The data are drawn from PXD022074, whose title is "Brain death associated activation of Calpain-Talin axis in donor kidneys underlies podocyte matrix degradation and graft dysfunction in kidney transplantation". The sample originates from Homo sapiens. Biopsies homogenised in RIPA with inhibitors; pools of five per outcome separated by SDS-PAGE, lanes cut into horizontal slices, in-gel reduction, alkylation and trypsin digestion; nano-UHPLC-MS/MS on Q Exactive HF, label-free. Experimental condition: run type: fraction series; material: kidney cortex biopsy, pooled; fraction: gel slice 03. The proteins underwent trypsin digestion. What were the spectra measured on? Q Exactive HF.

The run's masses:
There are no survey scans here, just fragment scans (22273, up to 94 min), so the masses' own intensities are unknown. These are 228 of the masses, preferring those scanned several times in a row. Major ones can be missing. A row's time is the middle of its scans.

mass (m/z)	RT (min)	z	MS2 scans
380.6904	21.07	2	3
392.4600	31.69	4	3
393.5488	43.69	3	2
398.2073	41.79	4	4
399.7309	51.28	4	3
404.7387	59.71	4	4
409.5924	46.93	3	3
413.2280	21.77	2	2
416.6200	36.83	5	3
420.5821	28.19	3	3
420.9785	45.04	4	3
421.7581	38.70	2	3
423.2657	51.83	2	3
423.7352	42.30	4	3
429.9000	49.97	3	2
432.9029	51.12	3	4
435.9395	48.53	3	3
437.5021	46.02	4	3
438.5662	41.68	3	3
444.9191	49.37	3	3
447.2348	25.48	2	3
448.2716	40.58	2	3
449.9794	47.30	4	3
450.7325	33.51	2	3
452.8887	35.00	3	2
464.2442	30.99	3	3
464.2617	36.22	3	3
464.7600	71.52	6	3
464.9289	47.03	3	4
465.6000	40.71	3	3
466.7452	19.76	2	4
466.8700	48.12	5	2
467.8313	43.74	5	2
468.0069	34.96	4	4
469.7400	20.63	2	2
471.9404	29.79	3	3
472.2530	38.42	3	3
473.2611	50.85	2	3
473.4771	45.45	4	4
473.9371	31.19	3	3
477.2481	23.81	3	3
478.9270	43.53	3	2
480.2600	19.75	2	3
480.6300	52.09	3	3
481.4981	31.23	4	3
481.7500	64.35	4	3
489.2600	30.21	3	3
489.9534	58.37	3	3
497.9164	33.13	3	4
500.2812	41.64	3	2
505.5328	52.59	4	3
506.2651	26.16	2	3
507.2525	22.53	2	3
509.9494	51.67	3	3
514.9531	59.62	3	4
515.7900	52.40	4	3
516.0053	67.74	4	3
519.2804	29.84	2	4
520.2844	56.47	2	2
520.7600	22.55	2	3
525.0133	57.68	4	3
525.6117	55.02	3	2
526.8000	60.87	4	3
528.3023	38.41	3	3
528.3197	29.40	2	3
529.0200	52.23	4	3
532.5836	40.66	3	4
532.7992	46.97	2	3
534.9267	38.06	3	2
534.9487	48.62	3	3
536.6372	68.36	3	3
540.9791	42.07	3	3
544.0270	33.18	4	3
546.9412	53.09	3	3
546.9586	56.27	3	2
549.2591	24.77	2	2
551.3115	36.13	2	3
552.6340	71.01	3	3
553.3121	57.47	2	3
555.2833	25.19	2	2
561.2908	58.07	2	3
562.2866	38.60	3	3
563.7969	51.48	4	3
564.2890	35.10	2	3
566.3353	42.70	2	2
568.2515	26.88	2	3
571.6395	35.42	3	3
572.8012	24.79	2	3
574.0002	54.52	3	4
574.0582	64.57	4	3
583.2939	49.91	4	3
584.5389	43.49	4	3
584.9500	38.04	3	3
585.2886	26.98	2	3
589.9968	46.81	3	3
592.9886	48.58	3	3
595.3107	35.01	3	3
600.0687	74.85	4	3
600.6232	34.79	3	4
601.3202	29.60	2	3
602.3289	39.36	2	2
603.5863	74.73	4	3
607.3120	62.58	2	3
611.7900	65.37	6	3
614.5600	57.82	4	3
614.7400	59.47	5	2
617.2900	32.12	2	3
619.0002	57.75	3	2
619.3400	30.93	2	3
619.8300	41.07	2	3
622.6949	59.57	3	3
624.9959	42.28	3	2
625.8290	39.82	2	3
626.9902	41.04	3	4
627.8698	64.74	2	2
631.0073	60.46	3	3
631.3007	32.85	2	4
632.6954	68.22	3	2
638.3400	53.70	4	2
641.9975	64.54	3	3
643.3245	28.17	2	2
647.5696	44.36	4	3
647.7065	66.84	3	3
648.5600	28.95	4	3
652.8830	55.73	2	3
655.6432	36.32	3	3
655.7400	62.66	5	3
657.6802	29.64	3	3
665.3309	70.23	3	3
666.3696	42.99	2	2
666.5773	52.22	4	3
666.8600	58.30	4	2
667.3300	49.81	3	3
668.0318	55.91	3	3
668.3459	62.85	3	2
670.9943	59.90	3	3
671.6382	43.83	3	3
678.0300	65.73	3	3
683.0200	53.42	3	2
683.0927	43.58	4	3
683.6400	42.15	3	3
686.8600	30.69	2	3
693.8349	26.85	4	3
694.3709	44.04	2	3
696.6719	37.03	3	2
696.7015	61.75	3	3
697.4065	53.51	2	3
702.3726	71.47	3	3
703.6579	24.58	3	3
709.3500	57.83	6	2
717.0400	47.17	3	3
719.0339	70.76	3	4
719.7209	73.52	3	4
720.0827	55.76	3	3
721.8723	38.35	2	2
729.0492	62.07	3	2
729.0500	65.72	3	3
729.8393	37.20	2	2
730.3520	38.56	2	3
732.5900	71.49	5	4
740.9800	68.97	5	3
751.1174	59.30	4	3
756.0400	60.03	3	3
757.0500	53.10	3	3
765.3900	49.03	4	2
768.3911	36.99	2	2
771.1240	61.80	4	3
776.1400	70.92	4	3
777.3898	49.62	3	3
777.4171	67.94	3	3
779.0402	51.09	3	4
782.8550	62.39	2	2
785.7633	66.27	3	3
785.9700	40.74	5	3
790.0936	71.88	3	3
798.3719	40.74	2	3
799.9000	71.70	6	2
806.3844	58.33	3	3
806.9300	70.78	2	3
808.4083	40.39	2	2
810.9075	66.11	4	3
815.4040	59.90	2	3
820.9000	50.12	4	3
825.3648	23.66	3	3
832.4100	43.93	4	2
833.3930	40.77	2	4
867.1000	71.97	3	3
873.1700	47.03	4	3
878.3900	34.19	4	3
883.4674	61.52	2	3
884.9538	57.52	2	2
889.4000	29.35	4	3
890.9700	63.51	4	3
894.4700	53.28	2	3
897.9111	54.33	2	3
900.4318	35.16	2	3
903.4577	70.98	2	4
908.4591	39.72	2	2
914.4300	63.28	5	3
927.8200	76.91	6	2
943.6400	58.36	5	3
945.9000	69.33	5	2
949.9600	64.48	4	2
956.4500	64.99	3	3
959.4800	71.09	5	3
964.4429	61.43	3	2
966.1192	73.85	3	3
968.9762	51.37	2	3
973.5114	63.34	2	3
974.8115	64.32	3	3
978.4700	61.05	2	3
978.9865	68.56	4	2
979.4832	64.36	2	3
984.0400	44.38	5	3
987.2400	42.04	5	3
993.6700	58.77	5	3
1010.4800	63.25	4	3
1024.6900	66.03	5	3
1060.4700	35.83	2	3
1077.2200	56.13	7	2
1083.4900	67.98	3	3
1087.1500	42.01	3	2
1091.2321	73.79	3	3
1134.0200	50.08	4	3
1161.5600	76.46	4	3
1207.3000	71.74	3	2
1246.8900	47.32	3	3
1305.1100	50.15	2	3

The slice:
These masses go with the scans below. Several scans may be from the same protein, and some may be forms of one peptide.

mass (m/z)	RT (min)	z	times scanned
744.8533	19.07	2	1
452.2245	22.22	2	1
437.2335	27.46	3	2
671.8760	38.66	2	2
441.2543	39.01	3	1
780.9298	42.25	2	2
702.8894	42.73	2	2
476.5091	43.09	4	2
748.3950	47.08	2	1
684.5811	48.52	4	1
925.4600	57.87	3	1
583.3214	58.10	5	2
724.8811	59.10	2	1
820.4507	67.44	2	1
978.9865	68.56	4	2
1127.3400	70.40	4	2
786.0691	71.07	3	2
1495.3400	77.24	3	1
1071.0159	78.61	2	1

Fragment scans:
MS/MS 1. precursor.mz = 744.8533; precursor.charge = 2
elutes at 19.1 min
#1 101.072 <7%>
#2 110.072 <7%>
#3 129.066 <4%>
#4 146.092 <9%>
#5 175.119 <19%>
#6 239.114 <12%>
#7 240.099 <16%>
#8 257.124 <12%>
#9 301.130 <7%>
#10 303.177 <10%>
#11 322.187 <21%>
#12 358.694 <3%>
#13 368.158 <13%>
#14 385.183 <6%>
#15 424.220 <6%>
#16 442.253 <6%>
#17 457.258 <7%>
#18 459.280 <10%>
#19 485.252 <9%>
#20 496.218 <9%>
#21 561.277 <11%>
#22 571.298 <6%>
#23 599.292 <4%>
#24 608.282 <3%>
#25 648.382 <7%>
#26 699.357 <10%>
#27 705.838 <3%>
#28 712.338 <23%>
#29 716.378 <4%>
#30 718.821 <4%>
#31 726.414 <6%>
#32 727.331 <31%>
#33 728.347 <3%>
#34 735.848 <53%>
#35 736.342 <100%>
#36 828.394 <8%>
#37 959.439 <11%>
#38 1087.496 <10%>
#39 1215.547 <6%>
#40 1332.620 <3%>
Fragment assignments:
* 101.072 = a1
* 175.119 = y1
* 239.114 = b2-H2O
* 240.099 = b2-NH3
* 257.124 = b2
* 303.177 = y2
* 358.694 = y5++
* 368.158 = b3-NH3
* 385.183 = b3
* 442.253 = y3-NH3
* 459.280 = y3
* 496.218 = b4-NH3
* 571.298 = y4-NH3
* 608.282 = y9-NH3++
* 699.357 = y5-NH3
* 716.378 = y5
* 735.848 = p-H2O++
* 736.342 = p-NH3++
* 828.394 = y6-NH3
* 959.439 = y7-NH3
* 1087.496 = y8-NH3
* 1215.547 = y9-NH3
ID: QQQQMEQERQR [99%]

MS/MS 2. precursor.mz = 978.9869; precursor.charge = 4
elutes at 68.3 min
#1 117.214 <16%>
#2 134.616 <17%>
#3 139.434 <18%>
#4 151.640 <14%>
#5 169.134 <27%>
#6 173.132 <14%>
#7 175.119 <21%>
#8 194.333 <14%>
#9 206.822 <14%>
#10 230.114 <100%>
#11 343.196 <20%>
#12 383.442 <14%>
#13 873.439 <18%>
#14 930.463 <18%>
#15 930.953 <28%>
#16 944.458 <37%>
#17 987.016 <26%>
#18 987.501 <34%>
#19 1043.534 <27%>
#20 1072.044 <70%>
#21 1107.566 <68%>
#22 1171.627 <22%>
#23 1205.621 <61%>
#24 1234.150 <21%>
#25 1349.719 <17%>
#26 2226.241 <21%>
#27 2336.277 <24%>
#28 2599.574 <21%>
Fragment assignments:
* 175.119 = y1
* 230.114 = b2
* 343.196 = b3
* 930.463 = y16++
* 944.458 = y8
* 987.016 = y17++
* 1043.534 = y9
* 1072.044 = y19++
* 1107.566 = y20++
* 1171.627 = y10
* 1205.621 = y22++
* 1234.150 = y23++
ID: TQLASWSDPTEETGPVAGILDTETLEKVSITEAMHR [90%]

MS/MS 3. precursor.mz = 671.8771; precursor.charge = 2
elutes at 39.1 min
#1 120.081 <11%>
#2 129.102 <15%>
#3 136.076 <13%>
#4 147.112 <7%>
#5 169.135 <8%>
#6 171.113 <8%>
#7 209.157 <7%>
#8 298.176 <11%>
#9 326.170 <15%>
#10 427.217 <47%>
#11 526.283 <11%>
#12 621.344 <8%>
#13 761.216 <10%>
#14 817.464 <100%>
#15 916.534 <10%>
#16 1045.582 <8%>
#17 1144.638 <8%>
Fragment assignments:
* 120.081 = immonium F
* 171.113 = a2
* 298.176 = b3
* 326.170 = internal PVE
* 427.217 = b4
* 526.283 = b5
* 621.344 = y6
* 817.464 = y8
* 916.534 = y9
* 1045.582 = y10
* 1144.638 = y11
ID: TPVEVPVGGFKGR [90%]

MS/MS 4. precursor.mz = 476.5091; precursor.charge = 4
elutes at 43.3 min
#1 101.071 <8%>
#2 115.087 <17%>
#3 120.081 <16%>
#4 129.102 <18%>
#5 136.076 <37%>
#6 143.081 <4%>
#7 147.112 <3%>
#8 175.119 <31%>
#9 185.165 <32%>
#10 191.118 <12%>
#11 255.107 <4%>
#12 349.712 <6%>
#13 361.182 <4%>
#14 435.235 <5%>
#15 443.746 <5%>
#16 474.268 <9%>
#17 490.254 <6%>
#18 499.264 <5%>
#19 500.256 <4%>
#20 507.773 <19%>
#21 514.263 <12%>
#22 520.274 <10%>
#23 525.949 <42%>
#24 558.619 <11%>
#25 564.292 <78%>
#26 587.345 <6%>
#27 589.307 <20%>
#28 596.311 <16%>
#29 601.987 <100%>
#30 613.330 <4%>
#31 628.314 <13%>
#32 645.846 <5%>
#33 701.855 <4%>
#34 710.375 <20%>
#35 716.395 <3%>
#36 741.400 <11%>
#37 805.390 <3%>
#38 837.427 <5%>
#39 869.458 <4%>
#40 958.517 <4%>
Fragment assignments:
* 101.071 = immonium Q
* 136.076 = immonium Y
* 175.119 = y1
* 185.165 = a2
* 361.182 = y3
* 435.235 = y7-NH3++
* 443.746 = y7++
* 500.256 = y4-NH3
* 507.773 = y8++
* 514.263 = internal IDRE
* 525.949 = y12+++
* 564.292 = y13+++
* 589.307 = y9++
* 601.987 = y14+++
* 613.330 = b5
* 628.314 = y5-NH3
* 645.846 = y10++
* 701.855 = y11-NH3++
* 710.375 = y11++
* 741.400 = y6-NH3
* 837.427 = y13-NH3++
* 869.458 = y7-NH3
ID: VIDRELYQQLQRGER [99%]

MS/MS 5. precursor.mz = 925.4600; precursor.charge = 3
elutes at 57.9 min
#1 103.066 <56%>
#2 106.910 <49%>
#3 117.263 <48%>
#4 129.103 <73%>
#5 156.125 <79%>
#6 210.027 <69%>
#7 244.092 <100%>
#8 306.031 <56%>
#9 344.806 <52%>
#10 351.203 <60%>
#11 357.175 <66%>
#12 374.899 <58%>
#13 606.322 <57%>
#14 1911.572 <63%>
Fragment assignments:
* 129.103 = y1-H2O
* 244.092 = b3
* 351.203 = y3
* 357.175 = b4
* 606.322 = y6
ID: GGELVYTDSEARDVFEKATVSAPFGK isolated at M+1 [60%]

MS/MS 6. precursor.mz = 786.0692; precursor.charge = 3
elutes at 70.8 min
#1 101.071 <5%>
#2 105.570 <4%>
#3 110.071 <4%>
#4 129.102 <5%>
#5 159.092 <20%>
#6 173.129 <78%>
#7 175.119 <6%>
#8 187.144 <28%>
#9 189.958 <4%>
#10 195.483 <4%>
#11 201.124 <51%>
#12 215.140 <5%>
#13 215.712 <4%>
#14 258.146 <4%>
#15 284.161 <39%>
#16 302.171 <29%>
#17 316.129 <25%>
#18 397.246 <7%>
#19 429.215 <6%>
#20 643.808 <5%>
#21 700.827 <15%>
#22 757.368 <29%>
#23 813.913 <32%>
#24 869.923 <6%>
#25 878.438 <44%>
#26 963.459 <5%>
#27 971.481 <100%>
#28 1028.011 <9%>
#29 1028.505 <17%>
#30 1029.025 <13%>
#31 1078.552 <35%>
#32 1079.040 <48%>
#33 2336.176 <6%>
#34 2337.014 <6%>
Fragment assignments:
* 101.071 = immonium Q
* 159.092 = immonium W
* 173.129 = a2
* 175.119 = y1
* 187.144 = internal TI-CO
* 201.124 = b2
* 215.140 = internal TI
* 284.161 = b3-H2O
* 302.171 = b3
* 316.129 = internal WE
* 397.246 = b4-H2O
* 429.215 = internal IWE
* 643.808 = y10++
* 700.827 = y11++
* 757.368 = y12++
* 813.913 = y13++
* 869.923 = y14-NH3++
* 878.438 = y14++
* 971.481 = y15++
* 1028.011 = y16++
* 1028.505 = y16++ isotope
* 1078.552 = y17++
ID: TVTIWEIINSEYFTAEQRR [99%]

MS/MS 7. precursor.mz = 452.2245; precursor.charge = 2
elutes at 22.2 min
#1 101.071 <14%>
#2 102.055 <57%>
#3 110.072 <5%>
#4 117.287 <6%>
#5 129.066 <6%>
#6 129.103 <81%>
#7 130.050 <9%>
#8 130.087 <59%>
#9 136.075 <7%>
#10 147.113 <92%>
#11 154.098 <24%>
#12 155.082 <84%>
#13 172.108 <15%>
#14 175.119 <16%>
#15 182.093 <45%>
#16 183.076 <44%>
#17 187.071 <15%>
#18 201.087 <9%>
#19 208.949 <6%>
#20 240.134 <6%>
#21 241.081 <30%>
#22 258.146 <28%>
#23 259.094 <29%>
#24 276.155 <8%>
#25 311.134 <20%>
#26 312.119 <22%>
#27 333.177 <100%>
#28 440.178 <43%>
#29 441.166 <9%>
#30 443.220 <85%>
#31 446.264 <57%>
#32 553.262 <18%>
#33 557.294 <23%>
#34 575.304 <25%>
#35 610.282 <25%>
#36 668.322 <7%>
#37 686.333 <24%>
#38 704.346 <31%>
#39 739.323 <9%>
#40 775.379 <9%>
Fragment assignments:
* 101.071 = a1
* 102.055 = immonium E
* 129.103 = y1-H2O
* 130.087 = y1-NH3
* 147.113 = y1
* 172.108 = a2
* 182.093 = b2-H2O
* 183.076 = b2-NH3
* 187.071 = internal GE
* 201.087 = internal AE
* 241.081 = internal EE-H2O
* 258.146 = y2-H2O
* 259.094 = internal EE
* 276.155 = y2
* 311.134 = b3-H2O
* 312.119 = b3-NH3
* 333.177 = y3
* 440.178 = b4-H2O
* 441.166 = b4-NH3
* 443.220 = p-H2O++
* 446.264 = y4
* 553.262 = b5-H2O
* 557.294 = y5-H2O
* 575.304 = y5
* 610.282 = b6-H2O
* 686.333 = y6-H2O
* 704.346 = y6
* 739.323 = b7-H2O
* 775.379 = y7
ID: QAEEIGEK [99%]

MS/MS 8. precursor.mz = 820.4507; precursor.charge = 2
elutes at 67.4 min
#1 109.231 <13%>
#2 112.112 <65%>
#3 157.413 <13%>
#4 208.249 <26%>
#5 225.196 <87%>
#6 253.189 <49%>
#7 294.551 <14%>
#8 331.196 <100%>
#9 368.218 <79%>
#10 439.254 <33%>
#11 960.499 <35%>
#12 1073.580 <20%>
Fragment assignments:
* 112.112 = a1
* 225.196 = a2
* 253.189 = b2
* 331.196 = y3
* 368.218 = b3
* 439.254 = b4
* 960.499 = y10
* 1073.580 = y11
ID: [+26.0157]-LLDAQLSTGGIVDPSK [40%]

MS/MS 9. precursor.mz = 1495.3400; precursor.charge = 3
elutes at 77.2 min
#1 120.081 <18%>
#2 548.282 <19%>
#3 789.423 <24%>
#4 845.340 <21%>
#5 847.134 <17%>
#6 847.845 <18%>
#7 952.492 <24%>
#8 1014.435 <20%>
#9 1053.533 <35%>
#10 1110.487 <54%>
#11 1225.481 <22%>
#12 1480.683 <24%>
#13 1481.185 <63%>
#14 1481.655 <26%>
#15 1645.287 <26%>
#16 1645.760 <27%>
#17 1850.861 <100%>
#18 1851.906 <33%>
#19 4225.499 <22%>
Fragment assignments:
* 120.081 = immonium F
* 548.282 = y4
* 789.423 = y6
* 952.492 = y7
* 1053.533 = y8
* 1480.683 = y25++
* 1481.185 = y25++ isotope
* 1645.287 = y28++
* 1850.861 = y15
ID: GLFDEEM[+15.9949]NEILTDPSDDTKGFFDPNTEENLTYLQLMER isolated at M+1 [30%]; alternatively GLFDEEM[+15.9949]N[+0.9840]EILTDPSDDTKGFFDPNTEENLTYLQLMER [15%]; alternatively GLFDEEM[+15.9949]NEILTDPSDDTKGFFDPNTEEN[+0.9840]LTYLQLMER [5%]; alternatively GLFDEEM[+15.9949]NEILTDPSDDTKGFFDPN[+0.9840]TEENLTYLQLMER [5%]

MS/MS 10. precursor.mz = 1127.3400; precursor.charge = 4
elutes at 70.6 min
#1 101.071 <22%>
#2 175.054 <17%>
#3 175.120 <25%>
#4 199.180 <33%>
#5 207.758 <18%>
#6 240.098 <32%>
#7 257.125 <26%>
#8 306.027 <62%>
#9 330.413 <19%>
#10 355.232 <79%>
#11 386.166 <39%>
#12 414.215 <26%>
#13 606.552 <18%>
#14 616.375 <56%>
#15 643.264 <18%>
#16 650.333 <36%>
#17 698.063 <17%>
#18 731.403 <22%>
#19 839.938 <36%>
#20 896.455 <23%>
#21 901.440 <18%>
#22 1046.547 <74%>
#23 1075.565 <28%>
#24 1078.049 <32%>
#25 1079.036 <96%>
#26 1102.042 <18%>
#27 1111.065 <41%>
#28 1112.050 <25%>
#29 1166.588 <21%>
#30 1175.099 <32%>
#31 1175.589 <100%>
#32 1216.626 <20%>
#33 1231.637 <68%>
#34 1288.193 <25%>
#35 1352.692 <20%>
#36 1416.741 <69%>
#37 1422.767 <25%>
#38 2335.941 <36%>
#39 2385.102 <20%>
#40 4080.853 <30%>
Fragment assignments:
* 101.071 = immonium Q
* 175.120 = y1
* 199.180 = a2
* 257.125 = internal QQ
* 355.232 = b3
* 386.166 = internal QQE
* 616.375 = y5
* 650.333 = b11-H2O++
* 731.403 = y6
* 839.938 = y14++
* 901.440 = b15++
* 1046.547 = y18++
* 1075.565 = y9
* 1111.065 = y19++
* 1166.588 = y20-NH3++
* 1175.099 = y20++
* 1216.626 = b10
* 1231.637 = y21++
* 1288.193 = y22++
* 1416.741 = b12
* 1422.767 = y12
ID: LLQLKSEEM[+15.9949]QTVQQEQLLQETQALQQSFLSEKDSLLQR isolated at M+2 [80%]; alternatively LLQLKSEEM[+15.9949]QTVQQEQ[+0.9840]LLQETQALQQSFLSEKDSLLQR isolated at M+1 [10%]

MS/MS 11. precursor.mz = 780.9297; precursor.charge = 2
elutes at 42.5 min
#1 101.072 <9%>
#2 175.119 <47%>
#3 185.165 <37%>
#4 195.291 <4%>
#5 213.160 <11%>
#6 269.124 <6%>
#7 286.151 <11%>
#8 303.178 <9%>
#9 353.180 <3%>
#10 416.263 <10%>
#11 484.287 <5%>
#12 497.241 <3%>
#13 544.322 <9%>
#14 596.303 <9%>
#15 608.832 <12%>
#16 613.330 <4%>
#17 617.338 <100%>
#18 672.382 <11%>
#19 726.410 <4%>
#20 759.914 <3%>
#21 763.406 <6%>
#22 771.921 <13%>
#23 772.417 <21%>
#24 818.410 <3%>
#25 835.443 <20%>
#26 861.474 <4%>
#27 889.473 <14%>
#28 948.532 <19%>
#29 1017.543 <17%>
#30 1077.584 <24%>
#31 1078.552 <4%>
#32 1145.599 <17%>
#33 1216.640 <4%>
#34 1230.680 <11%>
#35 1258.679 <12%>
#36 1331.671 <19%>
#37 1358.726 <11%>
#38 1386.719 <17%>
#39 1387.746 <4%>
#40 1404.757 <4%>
Fragment assignments:
* 101.072 = immonium Q
* 175.119 = y1
* 185.165 = a2
* 213.160 = b2
* 286.151 = y2-NH3
* 303.178 = y2
* 416.263 = y3
* 484.287 = b4
* 544.322 = y4
* 596.303 = b5-NH3
* 608.832 = y9-NH3++
* 613.330 = b5
* 617.338 = y9++
* 672.382 = y5
* 726.410 = b6
* 771.921 = p-H2O++
* 772.417 = p-NH3++
* 818.410 = y6-NH3
* 835.443 = y6
* 889.473 = b7
* 948.532 = y7
* 1017.543 = b8
* 1077.584 = y8
* 1145.599 = b9
* 1216.640 = y9-NH3
* 1230.680 = a10
* 1258.679 = b10
* 1331.671 = y10-NH3
ID: VIDRELYQQLQR [99%]

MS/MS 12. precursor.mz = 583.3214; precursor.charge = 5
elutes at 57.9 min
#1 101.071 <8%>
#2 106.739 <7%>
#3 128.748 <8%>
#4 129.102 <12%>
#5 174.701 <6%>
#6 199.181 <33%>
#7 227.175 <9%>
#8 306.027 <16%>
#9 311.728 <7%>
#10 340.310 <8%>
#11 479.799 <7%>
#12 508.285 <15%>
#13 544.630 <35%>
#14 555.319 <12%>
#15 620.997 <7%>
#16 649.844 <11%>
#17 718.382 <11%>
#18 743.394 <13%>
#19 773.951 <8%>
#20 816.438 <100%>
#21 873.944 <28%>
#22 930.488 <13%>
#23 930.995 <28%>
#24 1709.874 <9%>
Fragment assignments:
* 101.071 = immonium Q
* 199.181 = a2
* 227.175 = b2
* 508.285 = y4
* 544.630 = y14+++
* 555.319 = b5
* 649.844 = y11++
* 718.382 = y12++
* 816.438 = y14++
* 873.944 = y15++
* 930.488 = y16++
* 930.995 = y16++ isotope
ID: LLEAQIATGGVIDPVHSHRVPVDVAYR [90%]

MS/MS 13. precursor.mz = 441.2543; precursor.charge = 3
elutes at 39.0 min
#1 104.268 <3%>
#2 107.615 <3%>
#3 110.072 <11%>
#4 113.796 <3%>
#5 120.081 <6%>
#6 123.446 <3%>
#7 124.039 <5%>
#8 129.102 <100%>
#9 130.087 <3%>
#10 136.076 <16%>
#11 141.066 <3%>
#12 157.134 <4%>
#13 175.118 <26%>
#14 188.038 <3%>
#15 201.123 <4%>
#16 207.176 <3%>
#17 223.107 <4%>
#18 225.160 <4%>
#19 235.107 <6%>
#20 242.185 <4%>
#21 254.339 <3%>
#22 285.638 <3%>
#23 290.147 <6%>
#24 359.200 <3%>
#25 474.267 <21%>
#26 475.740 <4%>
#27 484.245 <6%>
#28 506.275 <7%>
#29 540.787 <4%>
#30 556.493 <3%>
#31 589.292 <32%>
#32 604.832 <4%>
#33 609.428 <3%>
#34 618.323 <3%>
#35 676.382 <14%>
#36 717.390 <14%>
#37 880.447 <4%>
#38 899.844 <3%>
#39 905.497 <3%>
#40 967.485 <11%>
Fragment assignments:
* 136.076 = immonium Y
* 175.118 = y1
* 201.123 = internal IS
* 225.160 = b2-NH3
* 242.185 = b2
* 290.147 = y2
* 359.200 = y6++
* 474.267 = y4
* 484.245 = y8++
* 540.787 = y9++
* 589.292 = y5
* 604.832 = y10++
* 717.390 = y6
* 880.447 = y7
* 967.485 = y8
ID: LKISYKDALDR [99%]

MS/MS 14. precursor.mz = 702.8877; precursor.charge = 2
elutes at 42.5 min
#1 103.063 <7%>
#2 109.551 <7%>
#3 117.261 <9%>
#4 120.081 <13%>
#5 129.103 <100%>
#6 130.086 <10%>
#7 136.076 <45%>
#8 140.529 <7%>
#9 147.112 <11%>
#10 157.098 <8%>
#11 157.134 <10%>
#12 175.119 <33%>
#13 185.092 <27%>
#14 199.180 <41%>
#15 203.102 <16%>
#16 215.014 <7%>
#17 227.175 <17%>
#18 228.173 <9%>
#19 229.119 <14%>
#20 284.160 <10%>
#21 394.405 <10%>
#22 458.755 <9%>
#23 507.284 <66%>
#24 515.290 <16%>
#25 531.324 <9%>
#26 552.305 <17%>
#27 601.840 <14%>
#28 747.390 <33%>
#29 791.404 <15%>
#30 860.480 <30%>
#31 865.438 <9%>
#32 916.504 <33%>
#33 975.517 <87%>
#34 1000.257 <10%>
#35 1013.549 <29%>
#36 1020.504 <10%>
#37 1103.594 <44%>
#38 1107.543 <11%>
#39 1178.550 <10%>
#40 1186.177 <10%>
Fragment assignments:
* 175.119 = y1
* 185.092 = b2-H2O
* 203.102 = b2
* 284.160 = b3-H2O
* 531.324 = y5
* 552.305 = y10++
* 601.840 = y11++
* 747.390 = y7
* 860.480 = y8
* 975.517 = y9
* 1103.594 = y10
ID: TTVKDLSELGSVR [99%]

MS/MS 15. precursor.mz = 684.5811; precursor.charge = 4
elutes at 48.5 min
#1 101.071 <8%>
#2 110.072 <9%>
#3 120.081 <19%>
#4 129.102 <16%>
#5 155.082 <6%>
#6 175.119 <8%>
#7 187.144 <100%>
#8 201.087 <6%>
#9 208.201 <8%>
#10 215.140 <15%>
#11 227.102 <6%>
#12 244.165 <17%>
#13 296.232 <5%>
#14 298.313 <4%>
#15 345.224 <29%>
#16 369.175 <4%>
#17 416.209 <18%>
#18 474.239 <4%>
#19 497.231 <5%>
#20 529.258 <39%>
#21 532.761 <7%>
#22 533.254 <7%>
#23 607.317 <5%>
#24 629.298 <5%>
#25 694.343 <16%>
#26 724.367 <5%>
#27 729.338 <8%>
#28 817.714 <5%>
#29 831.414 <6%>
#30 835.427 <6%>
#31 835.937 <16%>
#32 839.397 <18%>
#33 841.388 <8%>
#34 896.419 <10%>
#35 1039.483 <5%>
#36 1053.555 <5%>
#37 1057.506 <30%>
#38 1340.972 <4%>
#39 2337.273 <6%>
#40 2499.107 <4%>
Fragment assignments:
* 110.072 = immonium H
* 120.081 = immonium F
* 155.082 = internal GP
* 175.119 = y1
* 187.144 = a2
* 201.087 = internal AE
* 215.140 = b2
* 227.102 = internal EP
* 345.224 = y3
* 369.175 = internal PAAE
* 416.209 = y7++
* 529.258 = y9++
* 607.317 = y5
* 629.298 = y11++
* 694.343 = y6
* 729.338 = y13++
* 831.414 = y7
* 1039.483 = y9-H2O
* 1057.506 = y9
ID: TLPNGRDALDGPAAEAEPEHSFDGLR [90%]

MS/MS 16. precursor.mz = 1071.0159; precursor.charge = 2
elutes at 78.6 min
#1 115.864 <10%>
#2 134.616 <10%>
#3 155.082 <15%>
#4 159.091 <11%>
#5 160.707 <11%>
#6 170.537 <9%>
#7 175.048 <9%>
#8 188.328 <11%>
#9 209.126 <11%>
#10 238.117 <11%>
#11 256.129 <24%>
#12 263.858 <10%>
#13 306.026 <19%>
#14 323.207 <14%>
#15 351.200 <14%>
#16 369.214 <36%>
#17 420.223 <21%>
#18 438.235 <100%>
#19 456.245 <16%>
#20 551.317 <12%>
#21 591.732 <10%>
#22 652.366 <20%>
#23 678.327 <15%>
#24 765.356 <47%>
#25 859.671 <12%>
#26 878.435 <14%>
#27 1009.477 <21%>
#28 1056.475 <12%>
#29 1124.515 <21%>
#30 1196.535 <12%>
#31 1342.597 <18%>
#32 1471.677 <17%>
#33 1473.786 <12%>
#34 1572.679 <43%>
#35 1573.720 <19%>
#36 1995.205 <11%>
Fragment assignments:
* 155.082 = b2
* 238.117 = b3-H2O
* 256.129 = b3
* 351.200 = b4-H2O
* 369.214 = b4
* 438.235 = b5-H2O
* 456.245 = b5
* 551.317 = b6-H2O
* 652.366 = b7-H2O
* 678.327 = y7
* 765.356 = y8
* 878.435 = y9
* 1009.477 = y10
* 1124.515 = y11
* 1342.597 = y13
* 1471.677 = y14
ID: [+26.0157]-AGTLSITEFADMLSGNAGGFR [90%]

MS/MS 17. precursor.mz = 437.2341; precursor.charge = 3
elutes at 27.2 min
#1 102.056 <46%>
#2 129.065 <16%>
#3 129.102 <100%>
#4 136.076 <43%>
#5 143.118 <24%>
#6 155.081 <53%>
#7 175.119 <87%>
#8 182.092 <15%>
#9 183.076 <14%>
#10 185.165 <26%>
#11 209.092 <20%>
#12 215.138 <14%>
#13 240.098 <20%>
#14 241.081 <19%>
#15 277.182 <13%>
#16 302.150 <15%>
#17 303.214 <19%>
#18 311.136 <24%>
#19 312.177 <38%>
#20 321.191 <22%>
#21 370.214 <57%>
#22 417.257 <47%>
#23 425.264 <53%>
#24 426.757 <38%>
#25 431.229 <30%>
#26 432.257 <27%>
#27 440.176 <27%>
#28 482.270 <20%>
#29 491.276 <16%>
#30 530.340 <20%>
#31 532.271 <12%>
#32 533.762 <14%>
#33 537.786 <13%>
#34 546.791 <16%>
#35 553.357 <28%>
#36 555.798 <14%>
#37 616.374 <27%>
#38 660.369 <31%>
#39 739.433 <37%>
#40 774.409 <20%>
Fragment assignments:
* 102.056 = immonium E
* 175.119 = y1
* 182.092 = b2-H2O
* 183.076 = b2-NH3
* 277.182 = y4++
* 311.136 = b3-H2O
* 312.177 = y2
* 370.214 = y6++
* 425.264 = y3
* 426.757 = y7++
* 431.229 = p-H2O+++
* 440.176 = b4-H2O
* 482.270 = y8-H2O++
* 491.276 = y8++
* 546.791 = y9-H2O++
* 553.357 = y4
* 555.798 = y9++
ID: QAEEIGEKLHR [99%]

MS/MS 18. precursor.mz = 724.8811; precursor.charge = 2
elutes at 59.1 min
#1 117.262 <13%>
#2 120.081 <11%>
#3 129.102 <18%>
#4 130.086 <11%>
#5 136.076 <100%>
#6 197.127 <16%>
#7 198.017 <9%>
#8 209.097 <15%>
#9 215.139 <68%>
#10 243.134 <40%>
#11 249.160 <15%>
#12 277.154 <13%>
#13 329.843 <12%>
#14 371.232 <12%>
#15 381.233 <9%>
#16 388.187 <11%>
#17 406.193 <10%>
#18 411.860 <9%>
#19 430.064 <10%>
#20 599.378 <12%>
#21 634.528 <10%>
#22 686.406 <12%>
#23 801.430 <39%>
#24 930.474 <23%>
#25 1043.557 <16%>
Fragment assignments:
* 129.102 = y1-H2O
* 130.086 = y1-NH3
* 136.076 = immonium Y
* 215.139 = a2
* 243.134 = b2
* 249.160 = internal LY-CO
* 277.154 = internal LY
* 371.232 = y3-H2O
* 388.187 = b3-H2O
* 406.193 = b3
* 599.378 = y5
* 686.406 = y6
* 801.430 = y7
* 930.474 = y8
* 1043.557 = y9
ID: ELYLEDSPLELK [99%]

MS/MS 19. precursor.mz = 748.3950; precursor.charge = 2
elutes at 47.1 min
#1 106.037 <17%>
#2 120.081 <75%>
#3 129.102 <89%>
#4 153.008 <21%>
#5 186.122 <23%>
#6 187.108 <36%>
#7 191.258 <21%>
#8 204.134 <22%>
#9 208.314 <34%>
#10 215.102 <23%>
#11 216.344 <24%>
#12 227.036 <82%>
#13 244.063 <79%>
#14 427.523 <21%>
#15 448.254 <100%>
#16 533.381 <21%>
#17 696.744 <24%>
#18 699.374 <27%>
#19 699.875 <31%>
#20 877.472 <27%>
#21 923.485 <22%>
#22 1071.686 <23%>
Fragment assignments:
* 120.081 = immonium F
* 129.102 = y1-H2O
* 186.122 = y2-H2O
* 187.108 = a2
* 204.134 = y2
* 215.102 = b2
* 448.254 = y4
* 877.472 = y9
ID: DVFEKATVSAPFGK [90%]

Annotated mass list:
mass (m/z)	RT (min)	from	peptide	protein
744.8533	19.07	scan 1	QQQQMEQERQR	PLEC
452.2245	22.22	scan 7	QAEEIGEK	PLEC
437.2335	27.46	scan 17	QAEEIGEKLHR	PLEC
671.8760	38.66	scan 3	TPVEVPVGGFKGR	PLEC
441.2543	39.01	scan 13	LKISYKDALDR	PLEC
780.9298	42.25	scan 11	VIDRELYQQLQR	PLEC
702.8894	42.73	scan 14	TTVKDLSELGSVR	PLEC
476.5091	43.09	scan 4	VIDRELYQQLQRGER	PLEC
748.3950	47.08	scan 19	DVFEKATVSAPFGK	PLEC
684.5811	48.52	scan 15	TLPNGRDALDGPAAEAEPEHSFDGLR	PLEC
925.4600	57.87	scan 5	GGELVYTDSEARDVFEKATVSAPFGK isolated at M+1 (uncertain)	PLEC, if the peptide is right
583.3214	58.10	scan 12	LLEAQIATGGVIDPVHSHRVPVDVAYR	PLEC (or a close relative)
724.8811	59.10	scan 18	ELYLEDSPLELK	NUP210
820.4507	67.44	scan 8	[+26.0157]-LLDAQLSTGGIVDPSK (only a guess)	PLEC, if the peptide is right
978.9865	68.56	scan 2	TQLASWSDPTEETGPVAGILDTETLEKVSITEAMHR	PLEC
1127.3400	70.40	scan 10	LLQLKSEEM[+15.9949]QTVQQEQLLQETQALQQSFLSEKDSLLQR isolated at M+2 (uncertain)	PLEC
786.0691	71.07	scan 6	TVTIWEIINSEYFTAEQRR	PLEC
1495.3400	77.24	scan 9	GLFDEEM[+15.9949]NEILTDPSDDTKGFFDPNTEENLTYLQLMER isolated at M+1 (only a guess)	PLEC, if the peptide is right
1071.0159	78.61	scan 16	[+26.0157]-AGTLSITEFADMLSGNAGGFR	PLEC

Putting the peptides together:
- Scans 1, 2, 3, 4, 6, 7, 10, 11, 12, 13, 14, 15, 16, 17 and 19: 15 peptides of Plectin (PLEC, Q15149). These scans cover residues 2546-2556, 2605-2642, 2674-2684, 2762-2787, 2942-2968, 3040-3053, 3058-3076, 3128-3142, 3374-3386, 3473-3485, 4361-4381, 4402-4437 and 4579-4589 of its 4684 residues. 1 of the peptides could also come from a close relative. Scans 5, 8 and 9 may belong here too.